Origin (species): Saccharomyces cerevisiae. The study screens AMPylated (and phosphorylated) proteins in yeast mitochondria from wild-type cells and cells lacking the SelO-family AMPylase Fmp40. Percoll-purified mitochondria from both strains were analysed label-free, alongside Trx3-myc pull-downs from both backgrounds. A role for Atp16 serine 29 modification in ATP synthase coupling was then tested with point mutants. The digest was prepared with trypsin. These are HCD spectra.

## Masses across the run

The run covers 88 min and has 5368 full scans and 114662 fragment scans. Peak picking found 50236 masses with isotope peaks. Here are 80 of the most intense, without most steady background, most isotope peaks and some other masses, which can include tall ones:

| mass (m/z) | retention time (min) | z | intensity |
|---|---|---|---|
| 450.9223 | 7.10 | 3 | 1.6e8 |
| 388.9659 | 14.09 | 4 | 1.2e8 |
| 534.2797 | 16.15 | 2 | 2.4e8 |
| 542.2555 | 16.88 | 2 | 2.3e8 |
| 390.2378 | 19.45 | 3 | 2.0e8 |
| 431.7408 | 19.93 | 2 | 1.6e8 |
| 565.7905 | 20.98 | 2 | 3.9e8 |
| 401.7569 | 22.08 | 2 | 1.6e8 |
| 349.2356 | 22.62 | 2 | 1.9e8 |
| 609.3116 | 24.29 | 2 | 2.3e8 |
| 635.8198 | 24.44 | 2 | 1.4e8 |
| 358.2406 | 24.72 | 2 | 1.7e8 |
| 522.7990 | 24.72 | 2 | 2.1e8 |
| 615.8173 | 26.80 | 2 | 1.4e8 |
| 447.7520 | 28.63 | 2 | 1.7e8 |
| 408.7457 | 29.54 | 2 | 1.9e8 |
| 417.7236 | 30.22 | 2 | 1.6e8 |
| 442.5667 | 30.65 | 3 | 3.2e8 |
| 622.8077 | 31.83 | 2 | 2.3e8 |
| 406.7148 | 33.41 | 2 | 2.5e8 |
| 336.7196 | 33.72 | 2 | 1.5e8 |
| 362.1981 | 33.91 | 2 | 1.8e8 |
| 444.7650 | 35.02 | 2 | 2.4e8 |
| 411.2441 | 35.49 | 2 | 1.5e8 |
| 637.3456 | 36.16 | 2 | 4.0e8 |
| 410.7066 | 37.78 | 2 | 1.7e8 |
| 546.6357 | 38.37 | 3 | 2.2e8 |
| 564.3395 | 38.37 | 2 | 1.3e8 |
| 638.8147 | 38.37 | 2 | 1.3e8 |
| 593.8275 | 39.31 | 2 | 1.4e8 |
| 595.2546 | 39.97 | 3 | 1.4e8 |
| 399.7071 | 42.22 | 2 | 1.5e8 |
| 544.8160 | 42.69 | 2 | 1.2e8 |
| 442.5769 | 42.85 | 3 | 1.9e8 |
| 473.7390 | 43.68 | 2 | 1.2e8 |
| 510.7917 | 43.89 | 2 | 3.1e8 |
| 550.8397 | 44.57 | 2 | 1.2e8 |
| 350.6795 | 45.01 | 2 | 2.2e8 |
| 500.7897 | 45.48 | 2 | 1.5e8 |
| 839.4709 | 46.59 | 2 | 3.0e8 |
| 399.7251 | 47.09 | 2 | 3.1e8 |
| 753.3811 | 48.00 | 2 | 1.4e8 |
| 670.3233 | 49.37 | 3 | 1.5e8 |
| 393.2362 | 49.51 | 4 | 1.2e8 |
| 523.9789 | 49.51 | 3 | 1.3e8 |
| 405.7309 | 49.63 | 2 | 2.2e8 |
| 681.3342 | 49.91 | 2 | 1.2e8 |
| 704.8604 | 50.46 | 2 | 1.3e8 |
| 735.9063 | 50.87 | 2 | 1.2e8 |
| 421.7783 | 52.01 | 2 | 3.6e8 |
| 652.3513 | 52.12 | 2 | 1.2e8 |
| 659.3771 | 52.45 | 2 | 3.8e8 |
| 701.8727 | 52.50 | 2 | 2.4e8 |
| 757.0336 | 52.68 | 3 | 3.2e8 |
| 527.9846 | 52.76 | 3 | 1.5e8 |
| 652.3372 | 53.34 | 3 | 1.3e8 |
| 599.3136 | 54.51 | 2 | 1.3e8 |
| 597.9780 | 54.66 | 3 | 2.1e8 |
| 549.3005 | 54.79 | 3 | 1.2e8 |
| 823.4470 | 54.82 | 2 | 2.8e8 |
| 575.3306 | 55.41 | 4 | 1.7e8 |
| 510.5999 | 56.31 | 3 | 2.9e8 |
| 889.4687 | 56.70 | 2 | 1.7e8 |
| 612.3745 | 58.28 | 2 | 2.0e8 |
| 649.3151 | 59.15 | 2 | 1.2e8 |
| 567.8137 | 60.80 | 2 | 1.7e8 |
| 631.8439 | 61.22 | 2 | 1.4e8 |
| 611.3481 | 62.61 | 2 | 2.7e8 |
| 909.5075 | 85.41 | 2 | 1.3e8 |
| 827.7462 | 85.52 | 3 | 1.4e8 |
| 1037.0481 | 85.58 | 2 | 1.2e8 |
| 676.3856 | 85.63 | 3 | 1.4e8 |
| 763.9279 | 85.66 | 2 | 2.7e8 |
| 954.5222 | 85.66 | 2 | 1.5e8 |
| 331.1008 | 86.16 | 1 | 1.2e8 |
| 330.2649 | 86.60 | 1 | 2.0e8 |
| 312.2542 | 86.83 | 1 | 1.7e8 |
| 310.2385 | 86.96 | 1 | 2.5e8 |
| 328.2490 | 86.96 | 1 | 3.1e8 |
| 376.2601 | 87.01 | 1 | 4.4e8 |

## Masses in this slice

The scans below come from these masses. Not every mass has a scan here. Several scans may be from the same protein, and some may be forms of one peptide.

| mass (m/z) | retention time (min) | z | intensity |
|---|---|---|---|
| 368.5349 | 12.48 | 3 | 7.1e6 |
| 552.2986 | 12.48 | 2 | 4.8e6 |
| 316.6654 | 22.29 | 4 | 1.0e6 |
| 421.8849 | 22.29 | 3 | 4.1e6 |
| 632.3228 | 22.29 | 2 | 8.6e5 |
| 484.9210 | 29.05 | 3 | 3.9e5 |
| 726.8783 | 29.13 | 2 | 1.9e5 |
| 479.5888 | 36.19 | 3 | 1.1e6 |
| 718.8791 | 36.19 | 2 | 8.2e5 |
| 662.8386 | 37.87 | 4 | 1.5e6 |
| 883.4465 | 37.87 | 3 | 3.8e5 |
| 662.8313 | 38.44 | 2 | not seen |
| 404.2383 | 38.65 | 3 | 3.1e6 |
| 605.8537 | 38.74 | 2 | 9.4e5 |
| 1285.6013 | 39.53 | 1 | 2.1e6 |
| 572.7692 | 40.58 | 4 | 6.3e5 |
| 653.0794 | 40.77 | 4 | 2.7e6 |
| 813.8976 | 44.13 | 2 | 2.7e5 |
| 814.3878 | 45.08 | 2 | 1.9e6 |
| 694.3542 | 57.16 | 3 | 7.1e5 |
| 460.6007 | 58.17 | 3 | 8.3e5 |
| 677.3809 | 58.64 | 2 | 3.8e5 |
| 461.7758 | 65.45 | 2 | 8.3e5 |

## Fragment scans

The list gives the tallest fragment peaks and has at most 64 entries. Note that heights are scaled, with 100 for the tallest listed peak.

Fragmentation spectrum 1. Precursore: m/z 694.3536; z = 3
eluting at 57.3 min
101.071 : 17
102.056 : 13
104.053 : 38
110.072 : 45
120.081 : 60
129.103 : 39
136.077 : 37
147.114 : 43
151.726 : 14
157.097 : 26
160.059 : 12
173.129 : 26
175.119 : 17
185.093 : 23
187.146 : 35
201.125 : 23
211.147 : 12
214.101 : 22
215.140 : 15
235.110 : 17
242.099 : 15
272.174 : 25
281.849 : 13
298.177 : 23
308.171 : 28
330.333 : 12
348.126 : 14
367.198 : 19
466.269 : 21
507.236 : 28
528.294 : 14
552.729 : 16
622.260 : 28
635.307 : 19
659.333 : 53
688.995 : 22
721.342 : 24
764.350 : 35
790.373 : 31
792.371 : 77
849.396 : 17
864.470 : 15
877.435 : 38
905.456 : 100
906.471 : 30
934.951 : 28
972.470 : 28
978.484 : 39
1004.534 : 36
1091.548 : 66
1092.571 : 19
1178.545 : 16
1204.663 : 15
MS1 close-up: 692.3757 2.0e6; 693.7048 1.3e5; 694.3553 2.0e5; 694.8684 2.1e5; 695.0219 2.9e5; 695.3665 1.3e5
Annotation:
147.114,y1 +K
635.307,y6
764.350,y7 +E
877.435,y8 +I
978.484,y9 +T
528.294,b5
659.333,b6 +M
790.373,b7 +M
129.103,y1-H2O
972.470,b9-H2O
102.056,immonium E
104.053,immonium M
Top candidate: RGISNMMLSLTIENSEGTK
Posterior probability: 99%
Could also be: none found
Source protein: Proline dehydrogenase, mitochondrial (PUT1, P09368)
Probable second peptide in the scan: SPLSVLAVDGGMSR (2+, m/z 694.87): y1 175.119, b2 185.093, b3 298.177, y5 507.236, y8 792.371, y9 905.456, y10 1004.534

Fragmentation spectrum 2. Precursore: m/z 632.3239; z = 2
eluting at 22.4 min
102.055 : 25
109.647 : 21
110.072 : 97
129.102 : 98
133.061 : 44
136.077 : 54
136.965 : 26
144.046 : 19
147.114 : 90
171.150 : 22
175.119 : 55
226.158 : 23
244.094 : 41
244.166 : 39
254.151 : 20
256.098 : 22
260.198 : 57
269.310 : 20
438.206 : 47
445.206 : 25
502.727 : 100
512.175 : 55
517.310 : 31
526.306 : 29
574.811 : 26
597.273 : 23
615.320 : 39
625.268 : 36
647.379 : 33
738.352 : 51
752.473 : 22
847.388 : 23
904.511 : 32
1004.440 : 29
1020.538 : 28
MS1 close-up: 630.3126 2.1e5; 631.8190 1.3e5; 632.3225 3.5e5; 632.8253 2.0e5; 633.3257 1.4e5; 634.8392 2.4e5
Annotation:
147.114,y1 +K
260.198,y2 +L
526.306,y4 +HE
752.473,y6 +IL
574.811,y10++
512.175,b5
625.268,b6 +I
738.352,b7 +L
438.206,b8++ +H
1004.440,b9 +E
502.727,b9++
129.102,y1-H2O
102.055,immonium E
110.072,immonium H
Top candidate: DSGDHILHELK
Posterior probability: 99%
Could also be: none found
Source protein: Proline dehydrogenase, mitochondrial (PUT1, P09368)

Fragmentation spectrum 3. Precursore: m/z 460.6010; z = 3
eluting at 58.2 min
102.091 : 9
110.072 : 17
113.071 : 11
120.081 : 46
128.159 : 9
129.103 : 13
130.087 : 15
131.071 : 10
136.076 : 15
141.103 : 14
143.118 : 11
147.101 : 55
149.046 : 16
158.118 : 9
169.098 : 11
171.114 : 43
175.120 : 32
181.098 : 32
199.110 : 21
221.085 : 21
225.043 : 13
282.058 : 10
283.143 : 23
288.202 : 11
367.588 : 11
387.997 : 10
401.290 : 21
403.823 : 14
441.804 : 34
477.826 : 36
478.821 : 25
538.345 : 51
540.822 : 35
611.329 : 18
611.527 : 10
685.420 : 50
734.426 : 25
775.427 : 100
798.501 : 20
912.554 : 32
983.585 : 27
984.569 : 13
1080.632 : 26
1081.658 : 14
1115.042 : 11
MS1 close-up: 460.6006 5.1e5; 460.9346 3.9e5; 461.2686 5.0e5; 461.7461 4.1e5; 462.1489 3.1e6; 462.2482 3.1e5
Annotation:
175.120,y1 +R
288.202,y2 +L
401.290,y3 +I
538.345,y4 +H
685.420,y5 +F
798.501,y6 +L
912.554,y7 +N
983.585,y8 +A
1080.632,y9 +P
540.822,y9++
199.110,b2 +PT
181.098,b2-H2O
171.114,a2
141.103,int PA-CO
169.098,int PA
283.143,int PAN
110.072,immonium H
120.081,immonium F
Top candidate: PTTPANLFHILR
Posterior probability: 99%
Could also be: none found
Source protein: 2-oxoglutarate dehydrogenase, mitochondrial (KGD1, P20967)

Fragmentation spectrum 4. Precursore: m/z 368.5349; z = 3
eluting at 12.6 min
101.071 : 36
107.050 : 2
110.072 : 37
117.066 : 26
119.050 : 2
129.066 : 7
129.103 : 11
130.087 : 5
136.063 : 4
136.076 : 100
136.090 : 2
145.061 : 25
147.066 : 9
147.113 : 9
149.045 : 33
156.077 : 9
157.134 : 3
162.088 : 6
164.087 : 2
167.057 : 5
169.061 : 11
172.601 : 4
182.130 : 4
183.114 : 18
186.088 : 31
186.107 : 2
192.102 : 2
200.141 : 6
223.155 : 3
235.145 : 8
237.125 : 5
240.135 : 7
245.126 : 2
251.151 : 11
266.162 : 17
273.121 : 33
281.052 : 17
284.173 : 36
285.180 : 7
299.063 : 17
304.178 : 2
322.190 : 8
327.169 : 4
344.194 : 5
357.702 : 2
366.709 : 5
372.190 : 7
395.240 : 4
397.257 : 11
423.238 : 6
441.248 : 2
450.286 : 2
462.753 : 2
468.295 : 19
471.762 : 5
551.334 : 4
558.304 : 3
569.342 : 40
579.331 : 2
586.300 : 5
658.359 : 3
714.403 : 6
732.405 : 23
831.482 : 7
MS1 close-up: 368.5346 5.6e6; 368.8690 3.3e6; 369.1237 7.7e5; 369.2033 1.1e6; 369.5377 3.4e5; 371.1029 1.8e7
Annotation:
147.113,y1 +K
284.173,y2 +H
397.257,y3 +L
468.295,y4 +A
569.342,y5 +T
732.405,y6 +Y
366.709,y6++
831.482,y7 +V
145.061,b2 +SG
273.121,b3 +Q
372.190,b4 +V
129.103,y1-H2O
130.087,y1-NH3
266.162,y2-H2O
450.286,y4-H2O
551.334,y5-H2O
714.403,y6-H2O
357.702,y6-H2O++
471.762,y8-NH3++
117.066,a2
245.126,a3
344.194,a4
186.088,int GQ
223.155,int LH-CO
251.151,int LH
322.190,int ALH
423.238,int TALH
101.071,immonium Q
110.072,immonium H
136.076,immonium Y
Top candidate: SGQVYTALHK
Posterior probability: 99%
Could also be: none found
Source protein: 2-oxoglutarate dehydrogenase, mitochondrial (KGD1, P20967)

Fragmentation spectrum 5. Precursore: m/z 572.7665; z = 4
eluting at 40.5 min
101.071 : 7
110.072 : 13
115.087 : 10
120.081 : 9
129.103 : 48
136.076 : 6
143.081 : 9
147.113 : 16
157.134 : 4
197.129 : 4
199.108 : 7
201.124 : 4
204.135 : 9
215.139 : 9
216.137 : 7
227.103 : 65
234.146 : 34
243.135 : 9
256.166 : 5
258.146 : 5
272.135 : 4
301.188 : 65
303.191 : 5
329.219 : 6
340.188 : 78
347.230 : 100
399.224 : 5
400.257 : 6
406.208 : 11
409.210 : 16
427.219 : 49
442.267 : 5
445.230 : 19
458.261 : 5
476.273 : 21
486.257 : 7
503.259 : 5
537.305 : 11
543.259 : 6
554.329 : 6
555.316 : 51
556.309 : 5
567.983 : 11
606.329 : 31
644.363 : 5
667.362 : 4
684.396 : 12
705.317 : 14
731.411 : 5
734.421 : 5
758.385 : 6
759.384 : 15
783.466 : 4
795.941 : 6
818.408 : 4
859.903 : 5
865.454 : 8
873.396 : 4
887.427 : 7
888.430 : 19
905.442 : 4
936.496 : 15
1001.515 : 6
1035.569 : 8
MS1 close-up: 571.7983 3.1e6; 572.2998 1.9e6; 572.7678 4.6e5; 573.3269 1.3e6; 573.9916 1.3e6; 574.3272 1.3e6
Annotation: no ion series assigned
Top candidate: none found

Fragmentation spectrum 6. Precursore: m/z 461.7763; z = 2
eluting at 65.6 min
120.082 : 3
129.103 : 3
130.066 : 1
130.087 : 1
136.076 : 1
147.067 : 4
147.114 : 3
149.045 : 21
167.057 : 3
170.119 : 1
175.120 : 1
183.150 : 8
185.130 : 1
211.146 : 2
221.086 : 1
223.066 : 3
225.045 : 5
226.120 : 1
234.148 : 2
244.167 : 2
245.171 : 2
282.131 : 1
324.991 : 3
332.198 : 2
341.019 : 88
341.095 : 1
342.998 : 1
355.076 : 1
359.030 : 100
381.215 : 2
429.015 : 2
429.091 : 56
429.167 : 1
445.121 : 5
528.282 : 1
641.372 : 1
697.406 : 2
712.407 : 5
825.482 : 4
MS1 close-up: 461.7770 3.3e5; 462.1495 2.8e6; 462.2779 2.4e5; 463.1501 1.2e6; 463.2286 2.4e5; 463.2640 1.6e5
Annotation:
147.114,y1 +K
234.148,y2 +S
381.215,y3 +F
528.282,y4 +F
641.372,y5 +L
712.407,y6 +A
211.146,b2 +PL
129.103,y1-H2O
130.087,y1-NH3
183.150,a2
120.082,immonium F
Top candidate: PLALFFSK
Posterior probability: 90%
Could also be: none found
Source protein: 2-oxoglutarate dehydrogenase, mitochondrial (KGD1, P20967)

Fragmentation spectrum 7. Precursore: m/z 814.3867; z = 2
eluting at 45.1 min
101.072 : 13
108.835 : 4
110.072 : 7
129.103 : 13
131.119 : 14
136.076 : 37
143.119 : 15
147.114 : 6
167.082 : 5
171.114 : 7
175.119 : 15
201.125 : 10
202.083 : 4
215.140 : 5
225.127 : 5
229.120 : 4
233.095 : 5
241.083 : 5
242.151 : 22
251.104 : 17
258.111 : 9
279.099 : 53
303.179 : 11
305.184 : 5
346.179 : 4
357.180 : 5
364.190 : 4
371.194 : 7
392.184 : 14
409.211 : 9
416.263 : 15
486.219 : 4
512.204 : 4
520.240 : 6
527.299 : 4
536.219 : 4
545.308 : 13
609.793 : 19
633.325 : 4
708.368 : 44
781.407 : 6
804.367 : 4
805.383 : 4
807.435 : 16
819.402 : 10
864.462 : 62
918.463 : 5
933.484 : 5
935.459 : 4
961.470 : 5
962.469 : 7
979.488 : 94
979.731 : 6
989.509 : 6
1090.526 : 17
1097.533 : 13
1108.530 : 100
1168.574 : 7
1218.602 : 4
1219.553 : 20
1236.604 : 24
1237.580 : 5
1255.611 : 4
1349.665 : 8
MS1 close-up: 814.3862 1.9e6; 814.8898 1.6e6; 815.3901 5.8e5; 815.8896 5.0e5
Annotation:
175.119,y1 +R
303.179,y2 +Q
416.263,y3 +L
545.308,y4 +E
708.368,y5 +Y
807.435,y6 +V
864.462,y7 +G
979.488,y8 +N[+0.9840]
1108.530,y9 +E
1236.604,y10 +Q
1349.665,y11 +L
279.099,b2 +YD
392.184,b3 +L
520.240,b4 +Q
527.299,y4-H2O
961.470,y8-H2O
962.469,y8-NH3
1090.526,y9-H2O
1219.553,y10-NH3
609.793,y10-H2O++
251.104,a2
364.190,a3
805.383,precursor-H2O++
201.125,int DL-CO
229.120,int DL
242.151,int LQ
258.111,int QE
357.180,int DLQ
371.194,int LQE
486.219,int DLQE
101.072,immonium Q
136.076,immonium Y
Top candidate: YDLQEN[+0.9840]GVYELQR
Posterior probability: 99%
Could also be: none found
Source protein: Proline dehydrogenase, mitochondrial (PUT1, P09368)

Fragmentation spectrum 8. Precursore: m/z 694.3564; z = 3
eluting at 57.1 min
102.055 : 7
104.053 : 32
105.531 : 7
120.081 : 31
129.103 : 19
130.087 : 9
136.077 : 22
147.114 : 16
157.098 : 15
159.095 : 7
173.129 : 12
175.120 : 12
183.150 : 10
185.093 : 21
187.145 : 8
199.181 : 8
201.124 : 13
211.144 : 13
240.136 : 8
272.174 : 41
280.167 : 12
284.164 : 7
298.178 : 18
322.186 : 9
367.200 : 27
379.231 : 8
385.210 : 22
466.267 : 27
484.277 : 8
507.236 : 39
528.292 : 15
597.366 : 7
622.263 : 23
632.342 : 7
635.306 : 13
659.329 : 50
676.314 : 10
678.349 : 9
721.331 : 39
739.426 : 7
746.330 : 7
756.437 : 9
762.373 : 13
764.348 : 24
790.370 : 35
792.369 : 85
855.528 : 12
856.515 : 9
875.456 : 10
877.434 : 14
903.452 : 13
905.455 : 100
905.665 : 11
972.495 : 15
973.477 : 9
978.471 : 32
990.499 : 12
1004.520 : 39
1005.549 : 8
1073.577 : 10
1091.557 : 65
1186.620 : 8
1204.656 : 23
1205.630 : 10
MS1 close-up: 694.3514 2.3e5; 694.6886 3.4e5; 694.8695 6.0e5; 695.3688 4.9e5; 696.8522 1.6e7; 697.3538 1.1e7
Same precursor as scan 1 and at about the same time. The peaks in common include scan 1's b5, b6, b7, y1, y6, y7, y8 and y9.
Annotation:
147.114,y1 +K
635.306,y6
764.348,y7 +E
877.434,y8 +I
978.471,y9 +T
1091.557,y10 +L
528.292,b5
659.329,b6 +M
790.370,b7 +M
903.452,b8 +L
990.499,b9 +S
129.103,y1-H2O
130.087,y1-NH3
746.330,y7-H2O
972.495,b9-H2O
973.477,b9-NH3
1186.620,b11-H2O
102.055,immonium E
104.053,immonium M
Top candidate: RGISNMMLSLTIENSEGTK
Posterior probability: 99%
Could also be: none found
Source protein: Proline dehydrogenase, mitochondrial (PUT1, P09368)
Probable second peptide in the scan: SPLSVLAVDGGMSR (2+, m/z 694.87): y1 175.120, b2 185.093, b3 298.178, b4 385.210, b5 484.277, y5 507.236, b6 597.366, y6 622.263, y7 721.331, y8 792.369, y9 905.455, y10 1004.520

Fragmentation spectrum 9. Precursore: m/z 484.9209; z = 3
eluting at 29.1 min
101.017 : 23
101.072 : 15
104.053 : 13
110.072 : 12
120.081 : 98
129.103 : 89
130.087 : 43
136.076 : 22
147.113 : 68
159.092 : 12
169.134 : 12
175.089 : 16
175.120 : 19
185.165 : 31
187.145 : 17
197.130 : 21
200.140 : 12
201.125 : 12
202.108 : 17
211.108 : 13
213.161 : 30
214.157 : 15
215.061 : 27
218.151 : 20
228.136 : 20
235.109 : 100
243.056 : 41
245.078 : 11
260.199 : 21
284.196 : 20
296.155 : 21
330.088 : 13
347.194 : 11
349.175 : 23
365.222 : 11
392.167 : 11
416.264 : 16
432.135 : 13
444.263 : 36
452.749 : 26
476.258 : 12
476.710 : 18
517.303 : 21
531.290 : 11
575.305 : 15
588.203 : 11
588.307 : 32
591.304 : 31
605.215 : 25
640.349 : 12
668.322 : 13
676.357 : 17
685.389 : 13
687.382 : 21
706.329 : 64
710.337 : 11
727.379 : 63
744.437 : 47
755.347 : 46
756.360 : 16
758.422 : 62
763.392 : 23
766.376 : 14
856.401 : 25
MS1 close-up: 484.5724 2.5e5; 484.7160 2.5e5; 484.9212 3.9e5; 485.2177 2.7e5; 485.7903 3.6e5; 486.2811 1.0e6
Annotation:
147.113,y1 +K
347.194,y3 +AE
575.305,y5 +ID
676.357,y6 +T
763.392,y7 +S
200.140,b2 +KA
444.263,b4 +PF
591.304,b5 +M[+15.9949]
296.155,b5++
129.103,y1-H2O
130.087,y1-NH3
392.167,int PFM[+15.9949]
104.053,immonium M
120.081,immonium F
Top candidate: KAPFM[+15.9949]VSTIDAEK
Posterior probability: 98%
Could also be: none found
Source protein: Proline dehydrogenase, mitochondrial (PUT1, P09368)

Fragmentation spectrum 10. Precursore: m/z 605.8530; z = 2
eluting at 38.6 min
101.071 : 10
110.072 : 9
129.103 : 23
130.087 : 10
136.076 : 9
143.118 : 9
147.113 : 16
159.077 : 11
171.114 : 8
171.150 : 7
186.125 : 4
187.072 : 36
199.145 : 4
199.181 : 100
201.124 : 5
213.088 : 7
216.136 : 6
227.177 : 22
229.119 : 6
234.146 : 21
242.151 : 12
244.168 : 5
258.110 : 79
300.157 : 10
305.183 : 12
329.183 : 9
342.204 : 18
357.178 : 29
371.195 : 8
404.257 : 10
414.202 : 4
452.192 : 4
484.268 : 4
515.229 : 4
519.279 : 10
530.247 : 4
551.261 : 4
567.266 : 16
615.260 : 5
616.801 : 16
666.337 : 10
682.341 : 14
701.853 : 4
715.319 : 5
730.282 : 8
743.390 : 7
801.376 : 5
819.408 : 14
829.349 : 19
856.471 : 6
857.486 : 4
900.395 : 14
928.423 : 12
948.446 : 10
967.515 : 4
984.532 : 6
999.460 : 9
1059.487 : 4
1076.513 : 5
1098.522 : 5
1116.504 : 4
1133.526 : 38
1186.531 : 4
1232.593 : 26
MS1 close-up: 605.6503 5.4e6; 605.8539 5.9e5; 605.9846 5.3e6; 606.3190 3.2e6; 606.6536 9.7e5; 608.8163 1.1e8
Annotation:
147.113,y1 +K
244.168,y2 +P
743.390,y6
856.471,y7 +L
984.532,y8 +Q
227.177,b2 +LI
484.268,b8++
129.103,y1-H2O
130.087,y1-NH3
967.515,y8-NH3
199.181,a2
329.183,int QLS
101.071,immonium Q
110.072,immonium H
Top candidate: LIQLSQFHPK
Posterior probability: 99%
Could also be: none found
Source protein: Peroxisomal protein 2 (PXP2, P47148)

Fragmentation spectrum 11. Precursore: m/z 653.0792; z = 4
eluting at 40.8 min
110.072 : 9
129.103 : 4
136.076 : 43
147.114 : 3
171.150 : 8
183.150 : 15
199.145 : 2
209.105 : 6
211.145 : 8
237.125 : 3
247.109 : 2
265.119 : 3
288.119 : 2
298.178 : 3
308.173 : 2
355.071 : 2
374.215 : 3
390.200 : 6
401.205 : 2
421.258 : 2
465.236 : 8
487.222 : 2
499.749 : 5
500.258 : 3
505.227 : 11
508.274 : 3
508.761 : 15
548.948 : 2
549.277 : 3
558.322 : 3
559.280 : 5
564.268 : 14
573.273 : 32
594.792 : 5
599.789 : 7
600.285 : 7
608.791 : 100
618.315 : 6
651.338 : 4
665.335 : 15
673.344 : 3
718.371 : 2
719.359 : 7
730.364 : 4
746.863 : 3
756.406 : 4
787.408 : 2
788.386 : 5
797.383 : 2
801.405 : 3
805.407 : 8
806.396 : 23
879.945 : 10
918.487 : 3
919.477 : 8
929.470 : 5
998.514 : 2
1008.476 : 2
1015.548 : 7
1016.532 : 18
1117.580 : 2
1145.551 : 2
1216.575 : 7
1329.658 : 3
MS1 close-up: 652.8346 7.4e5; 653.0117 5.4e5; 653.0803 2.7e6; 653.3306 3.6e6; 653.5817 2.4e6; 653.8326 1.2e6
Annotation:
147.114,y1 +K
390.200,y3 +NE
505.227,y4 +N[+0.9840]
618.315,y5 +L
719.359,y6 +T
806.396,y7 +S
919.477,y8 +L
1016.532,y9 +P
1117.580,y10 +T
209.105,b2 +HA
308.173,b3 +V
421.258,b4 +L
558.322,b5 +H
673.344,b6 +D
801.405,b7 +Q
401.205,b7++
929.470,b8 +Q
465.236,b8++
1145.551,b10 +SE
573.273,b10++
1216.575,b11 +A
608.791,b11++
1329.658,b12 +I
665.335,b12++
746.863,b13++ +Y
797.383,b14++ +T
129.103,y1-H2O
487.222,y4-H2O
788.386,y7-H2O
998.514,y9-H2O
500.258,y9-NH3++
499.749,b9-H2O++
599.789,b11-H2O++
600.285,b11-NH3++
183.150,int PL-CO
211.145,int PL
237.125,int YT-CO
247.109,int YT-H2O
265.119,int YT
288.119,int SEA
298.178,int PLS
110.072,immonium H
136.076,immonium Y
Top candidate: HAVLHDQQSEAIYTPLSTLN[+0.9840]NEK
Posterior probability: 95%
Could also be: none found
Source protein: 2-oxoglutarate dehydrogenase, mitochondrial (KGD1, P20967)

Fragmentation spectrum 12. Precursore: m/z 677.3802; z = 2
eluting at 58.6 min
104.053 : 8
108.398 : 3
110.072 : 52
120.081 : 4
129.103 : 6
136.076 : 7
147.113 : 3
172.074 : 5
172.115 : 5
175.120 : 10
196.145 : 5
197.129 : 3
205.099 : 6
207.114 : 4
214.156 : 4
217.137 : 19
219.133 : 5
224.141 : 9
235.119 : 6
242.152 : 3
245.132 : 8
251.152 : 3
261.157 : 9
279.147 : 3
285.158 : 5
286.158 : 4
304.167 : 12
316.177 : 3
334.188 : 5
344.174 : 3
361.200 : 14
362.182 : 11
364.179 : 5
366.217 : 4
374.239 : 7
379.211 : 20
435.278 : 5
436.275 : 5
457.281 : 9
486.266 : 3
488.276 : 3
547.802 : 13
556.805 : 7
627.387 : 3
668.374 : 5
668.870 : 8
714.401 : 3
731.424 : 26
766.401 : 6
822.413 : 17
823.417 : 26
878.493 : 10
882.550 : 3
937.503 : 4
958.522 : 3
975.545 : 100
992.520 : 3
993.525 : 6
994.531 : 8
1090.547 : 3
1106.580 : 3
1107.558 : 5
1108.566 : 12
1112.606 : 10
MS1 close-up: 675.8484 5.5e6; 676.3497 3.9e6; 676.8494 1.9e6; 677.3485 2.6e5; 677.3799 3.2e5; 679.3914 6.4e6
Annotation:
175.120,y1 +R
731.424,y6
366.217,y6++
878.493,y7 +F
975.545,y8 +P
488.276,y8++
1112.606,y9 +H
556.805,y9++
242.152,b2 +QL
379.211,b3 +H
714.401,y6-NH3
958.522,y8-NH3
224.141,b2-H2O
361.200,b3-H2O
362.182,b3-NH3
214.156,a2
668.374,precursor-H2O++
668.870,precursor-NH3++
235.119,int HP
245.132,int PF
251.152,int LH
110.072,immonium H
120.081,immonium F
Top candidate: QLHPFPFAQLR
Posterior probability: 99%
Could also be: none found
Source protein: 2-oxoglutarate dehydrogenase, mitochondrial (KGD1, P20967)

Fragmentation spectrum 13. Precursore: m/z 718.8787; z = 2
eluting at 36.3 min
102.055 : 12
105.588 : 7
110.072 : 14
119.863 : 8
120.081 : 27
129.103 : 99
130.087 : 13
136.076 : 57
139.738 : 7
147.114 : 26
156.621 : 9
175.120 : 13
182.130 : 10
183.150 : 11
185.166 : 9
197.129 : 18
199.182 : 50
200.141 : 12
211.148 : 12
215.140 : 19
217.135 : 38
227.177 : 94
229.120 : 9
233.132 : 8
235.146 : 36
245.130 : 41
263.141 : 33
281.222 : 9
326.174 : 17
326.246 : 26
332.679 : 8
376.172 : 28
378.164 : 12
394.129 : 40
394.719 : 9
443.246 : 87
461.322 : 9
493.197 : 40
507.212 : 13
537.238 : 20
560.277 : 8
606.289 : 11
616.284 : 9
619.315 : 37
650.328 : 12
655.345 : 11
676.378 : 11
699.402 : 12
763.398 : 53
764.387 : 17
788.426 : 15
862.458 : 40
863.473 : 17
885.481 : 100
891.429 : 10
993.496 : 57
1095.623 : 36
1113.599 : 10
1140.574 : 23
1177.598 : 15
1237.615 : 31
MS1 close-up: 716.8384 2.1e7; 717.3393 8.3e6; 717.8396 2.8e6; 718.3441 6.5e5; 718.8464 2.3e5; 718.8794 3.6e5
Relative to scan 9, the neutral mass is about 16.00 Da lighter. The peaks in common include that scan's b2, y1 and y7.
Annotation:
147.114,y1 +K
763.398,y7
993.496,y9 +MV
1140.574,y10 +F
1237.615,y11 +P
619.315,y11++
200.141,b2 +KA
862.458,b8
129.103,y1-H2O
130.087,y1-NH3
182.130,b2-H2O
376.172,int PFM
102.055,immonium E
120.081,immonium F
Top candidate: KAPFMVSTIDAEK
Posterior probability: 99%
Could also be: none found
Source protein: Proline dehydrogenase, mitochondrial (PUT1, P09368)

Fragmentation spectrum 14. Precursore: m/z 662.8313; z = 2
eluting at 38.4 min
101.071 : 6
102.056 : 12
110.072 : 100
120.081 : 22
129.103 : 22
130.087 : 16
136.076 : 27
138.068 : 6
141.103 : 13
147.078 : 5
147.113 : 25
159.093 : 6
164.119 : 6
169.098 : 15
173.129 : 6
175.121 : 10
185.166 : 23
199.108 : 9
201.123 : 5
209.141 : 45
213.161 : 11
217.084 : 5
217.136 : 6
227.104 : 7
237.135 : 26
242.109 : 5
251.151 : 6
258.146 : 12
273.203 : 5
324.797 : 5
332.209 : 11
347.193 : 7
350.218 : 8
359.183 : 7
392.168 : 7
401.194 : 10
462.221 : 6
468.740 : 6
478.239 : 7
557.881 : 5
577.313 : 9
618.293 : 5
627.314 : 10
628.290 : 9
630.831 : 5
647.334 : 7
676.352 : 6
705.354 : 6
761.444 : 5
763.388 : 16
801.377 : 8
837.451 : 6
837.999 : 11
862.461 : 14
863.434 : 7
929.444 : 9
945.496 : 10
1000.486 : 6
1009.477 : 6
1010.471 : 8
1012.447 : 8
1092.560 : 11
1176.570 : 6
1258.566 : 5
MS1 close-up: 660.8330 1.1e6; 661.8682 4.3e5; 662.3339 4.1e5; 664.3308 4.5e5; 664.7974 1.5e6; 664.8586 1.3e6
Against scan 9, this peptide measures about 128.09 Da lighter. Recurring here: scan 9's y1, y3, y6 and y7.
Annotation:
147.113,y1 +K
347.193,y3 +AE
462.221,y4 +D
676.352,y6 +TI
763.388,y7 +S
862.461,y8 +V
1009.477,y9 +M[+15.9949]
627.314,y11++ +PF
169.098,b2 +AP
863.434,b8
129.103,y1-H2O
130.087,y1-NH3
258.146,y2-H2O
945.496,y9-CH4SO
1092.560,y10-CH4SO
141.103,a2
630.831,precursor-CH4SO++
102.056,immonium E
120.081,immonium F
Top candidate: APFM[+15.9949]VSTIDAEK
Posterior probability: 99%
Could also be: none found
Source protein: Proline dehydrogenase, mitochondrial (PUT1, P09368)

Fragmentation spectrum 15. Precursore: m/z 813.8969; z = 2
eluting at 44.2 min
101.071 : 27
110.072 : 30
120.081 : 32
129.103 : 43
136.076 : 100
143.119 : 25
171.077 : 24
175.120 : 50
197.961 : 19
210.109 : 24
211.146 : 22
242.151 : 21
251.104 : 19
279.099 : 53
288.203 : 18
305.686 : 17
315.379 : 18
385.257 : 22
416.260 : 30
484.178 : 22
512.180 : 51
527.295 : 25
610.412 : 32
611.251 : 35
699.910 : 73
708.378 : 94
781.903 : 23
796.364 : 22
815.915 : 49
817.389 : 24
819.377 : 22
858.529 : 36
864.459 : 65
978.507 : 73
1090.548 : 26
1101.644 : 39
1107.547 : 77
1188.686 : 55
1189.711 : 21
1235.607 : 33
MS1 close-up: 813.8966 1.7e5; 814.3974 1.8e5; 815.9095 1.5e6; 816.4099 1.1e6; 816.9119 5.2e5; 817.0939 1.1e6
Relative to scan 7, this peptide measures about 0.98 Da lighter. Recurring here: scan 7's b2, y1, y3, y5 and y7. Moved by the same mass: scan 7's y8 to 978.507, y9 to 1107.547, y10 to 1235.607.
Annotation:
175.120,y1 +R
416.260,y3 +LQ
708.378,y5 +YE
864.459,y7 +GV
978.507,y8 +N
1107.547,y9 +E
1235.607,y10 +Q
279.099,b2 +YD
527.295,y4-H2O
251.104,a2
242.151,int LQ
101.071,immonium Q
136.076,immonium Y
Top candidate: YDLQENGVYELQR
Posterior probability: 99%
Could also be: none found
Source protein: Proline dehydrogenase, mitochondrial (PUT1, P09368)

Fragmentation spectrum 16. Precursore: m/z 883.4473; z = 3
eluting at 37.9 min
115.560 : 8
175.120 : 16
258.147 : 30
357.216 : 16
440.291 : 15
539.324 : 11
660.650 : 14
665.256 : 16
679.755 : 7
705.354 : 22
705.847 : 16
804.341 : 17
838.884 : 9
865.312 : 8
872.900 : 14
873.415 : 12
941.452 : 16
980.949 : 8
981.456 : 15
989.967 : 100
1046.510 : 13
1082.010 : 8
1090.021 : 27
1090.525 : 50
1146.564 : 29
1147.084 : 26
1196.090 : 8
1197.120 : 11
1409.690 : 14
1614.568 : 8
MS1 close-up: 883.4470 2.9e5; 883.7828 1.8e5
Annotation:
175.120,y1 +R
1409.690,y13
705.354,y13++
872.900,y16++ +GYD
941.452,y17++ +H
989.967,y18++ +P
1046.510,y19++ +L
1090.021,y20++ +S
1146.564,y21++ +L
1196.090,y22++ +V
258.147,b3 +SGL
357.216,b4 +V
980.949,y18-H2O++
981.456,y18-NH3++
539.324,b6-H2O
1090.525,y20++ isotope
Top candidate: SGLVLSLPHGYDGQGPEHSSGRLER
Posterior probability: 90%
Could also be: none found
Source protein: 2-oxoglutarate dehydrogenase, mitochondrial (KGD1, P20967)

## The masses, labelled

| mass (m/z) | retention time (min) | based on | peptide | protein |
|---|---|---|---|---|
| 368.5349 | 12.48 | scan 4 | SGQVYTALHK | KGD1 |
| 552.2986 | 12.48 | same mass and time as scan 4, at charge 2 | SGQVYTALHK | KGD1 |
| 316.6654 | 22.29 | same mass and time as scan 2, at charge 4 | DSGDHILHELK | PUT1 |
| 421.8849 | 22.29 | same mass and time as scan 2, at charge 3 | DSGDHILHELK | PUT1 |
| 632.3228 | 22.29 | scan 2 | DSGDHILHELK | PUT1 |
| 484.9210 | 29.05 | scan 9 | KAPFM[+15.9949]VSTIDAEK | PUT1 |
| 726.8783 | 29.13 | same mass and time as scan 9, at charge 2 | KAPFM[+15.9949]VSTIDAEK | PUT1 |
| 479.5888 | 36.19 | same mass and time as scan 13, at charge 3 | KAPFMVSTIDAEK | PUT1 |
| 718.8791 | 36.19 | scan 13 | KAPFMVSTIDAEK | PUT1 |
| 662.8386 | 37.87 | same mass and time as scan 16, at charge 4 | SGLVLSLPHGYDGQGPEHSSGRLER | KGD1 |
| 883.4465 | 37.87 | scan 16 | SGLVLSLPHGYDGQGPEHSSGRLER | KGD1 |
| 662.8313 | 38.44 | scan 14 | APFM[+15.9949]VSTIDAEK | PUT1 |
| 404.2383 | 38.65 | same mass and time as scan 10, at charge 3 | LIQLSQFHPK | PXP2 |
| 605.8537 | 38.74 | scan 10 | LIQLSQFHPK | PXP2 |
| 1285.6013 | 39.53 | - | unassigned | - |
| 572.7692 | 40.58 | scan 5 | unassigned | - |
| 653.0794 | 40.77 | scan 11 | HAVLHDQQSEAIYTPLSTLN[+0.9840]NEK | KGD1 |
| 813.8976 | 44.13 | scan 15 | YDLQENGVYELQR | PUT1 |
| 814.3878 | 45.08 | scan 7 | YDLQEN[+0.9840]GVYELQR | PUT1 |
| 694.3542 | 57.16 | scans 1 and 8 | RGISNMMLSLTIENSEGTK | PUT1 |
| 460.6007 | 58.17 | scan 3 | PTTPANLFHILR | KGD1 |
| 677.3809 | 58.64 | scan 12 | QLHPFPFAQLR | KGD1 |
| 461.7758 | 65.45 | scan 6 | PLALFFSK | KGD1 |

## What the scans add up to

- Scans 1, 2, 7, 8, 9, 13, 14 and 15: 5 peptides of Proline dehydrogenase, mitochondrial (PUT1, P09368). These scans cover residues 131-149, 248-273 and 299-309 of its 476 residues.
- Scans 3, 4, 6, 11, 12 and 16: 6 peptides of 2-oxoglutarate dehydrogenase, mitochondrial (KGD1, P20967). These scans cover residues 682-704, 767-791, 823-834, 844-851, 897-906 and 923-933 of its 1014 residues.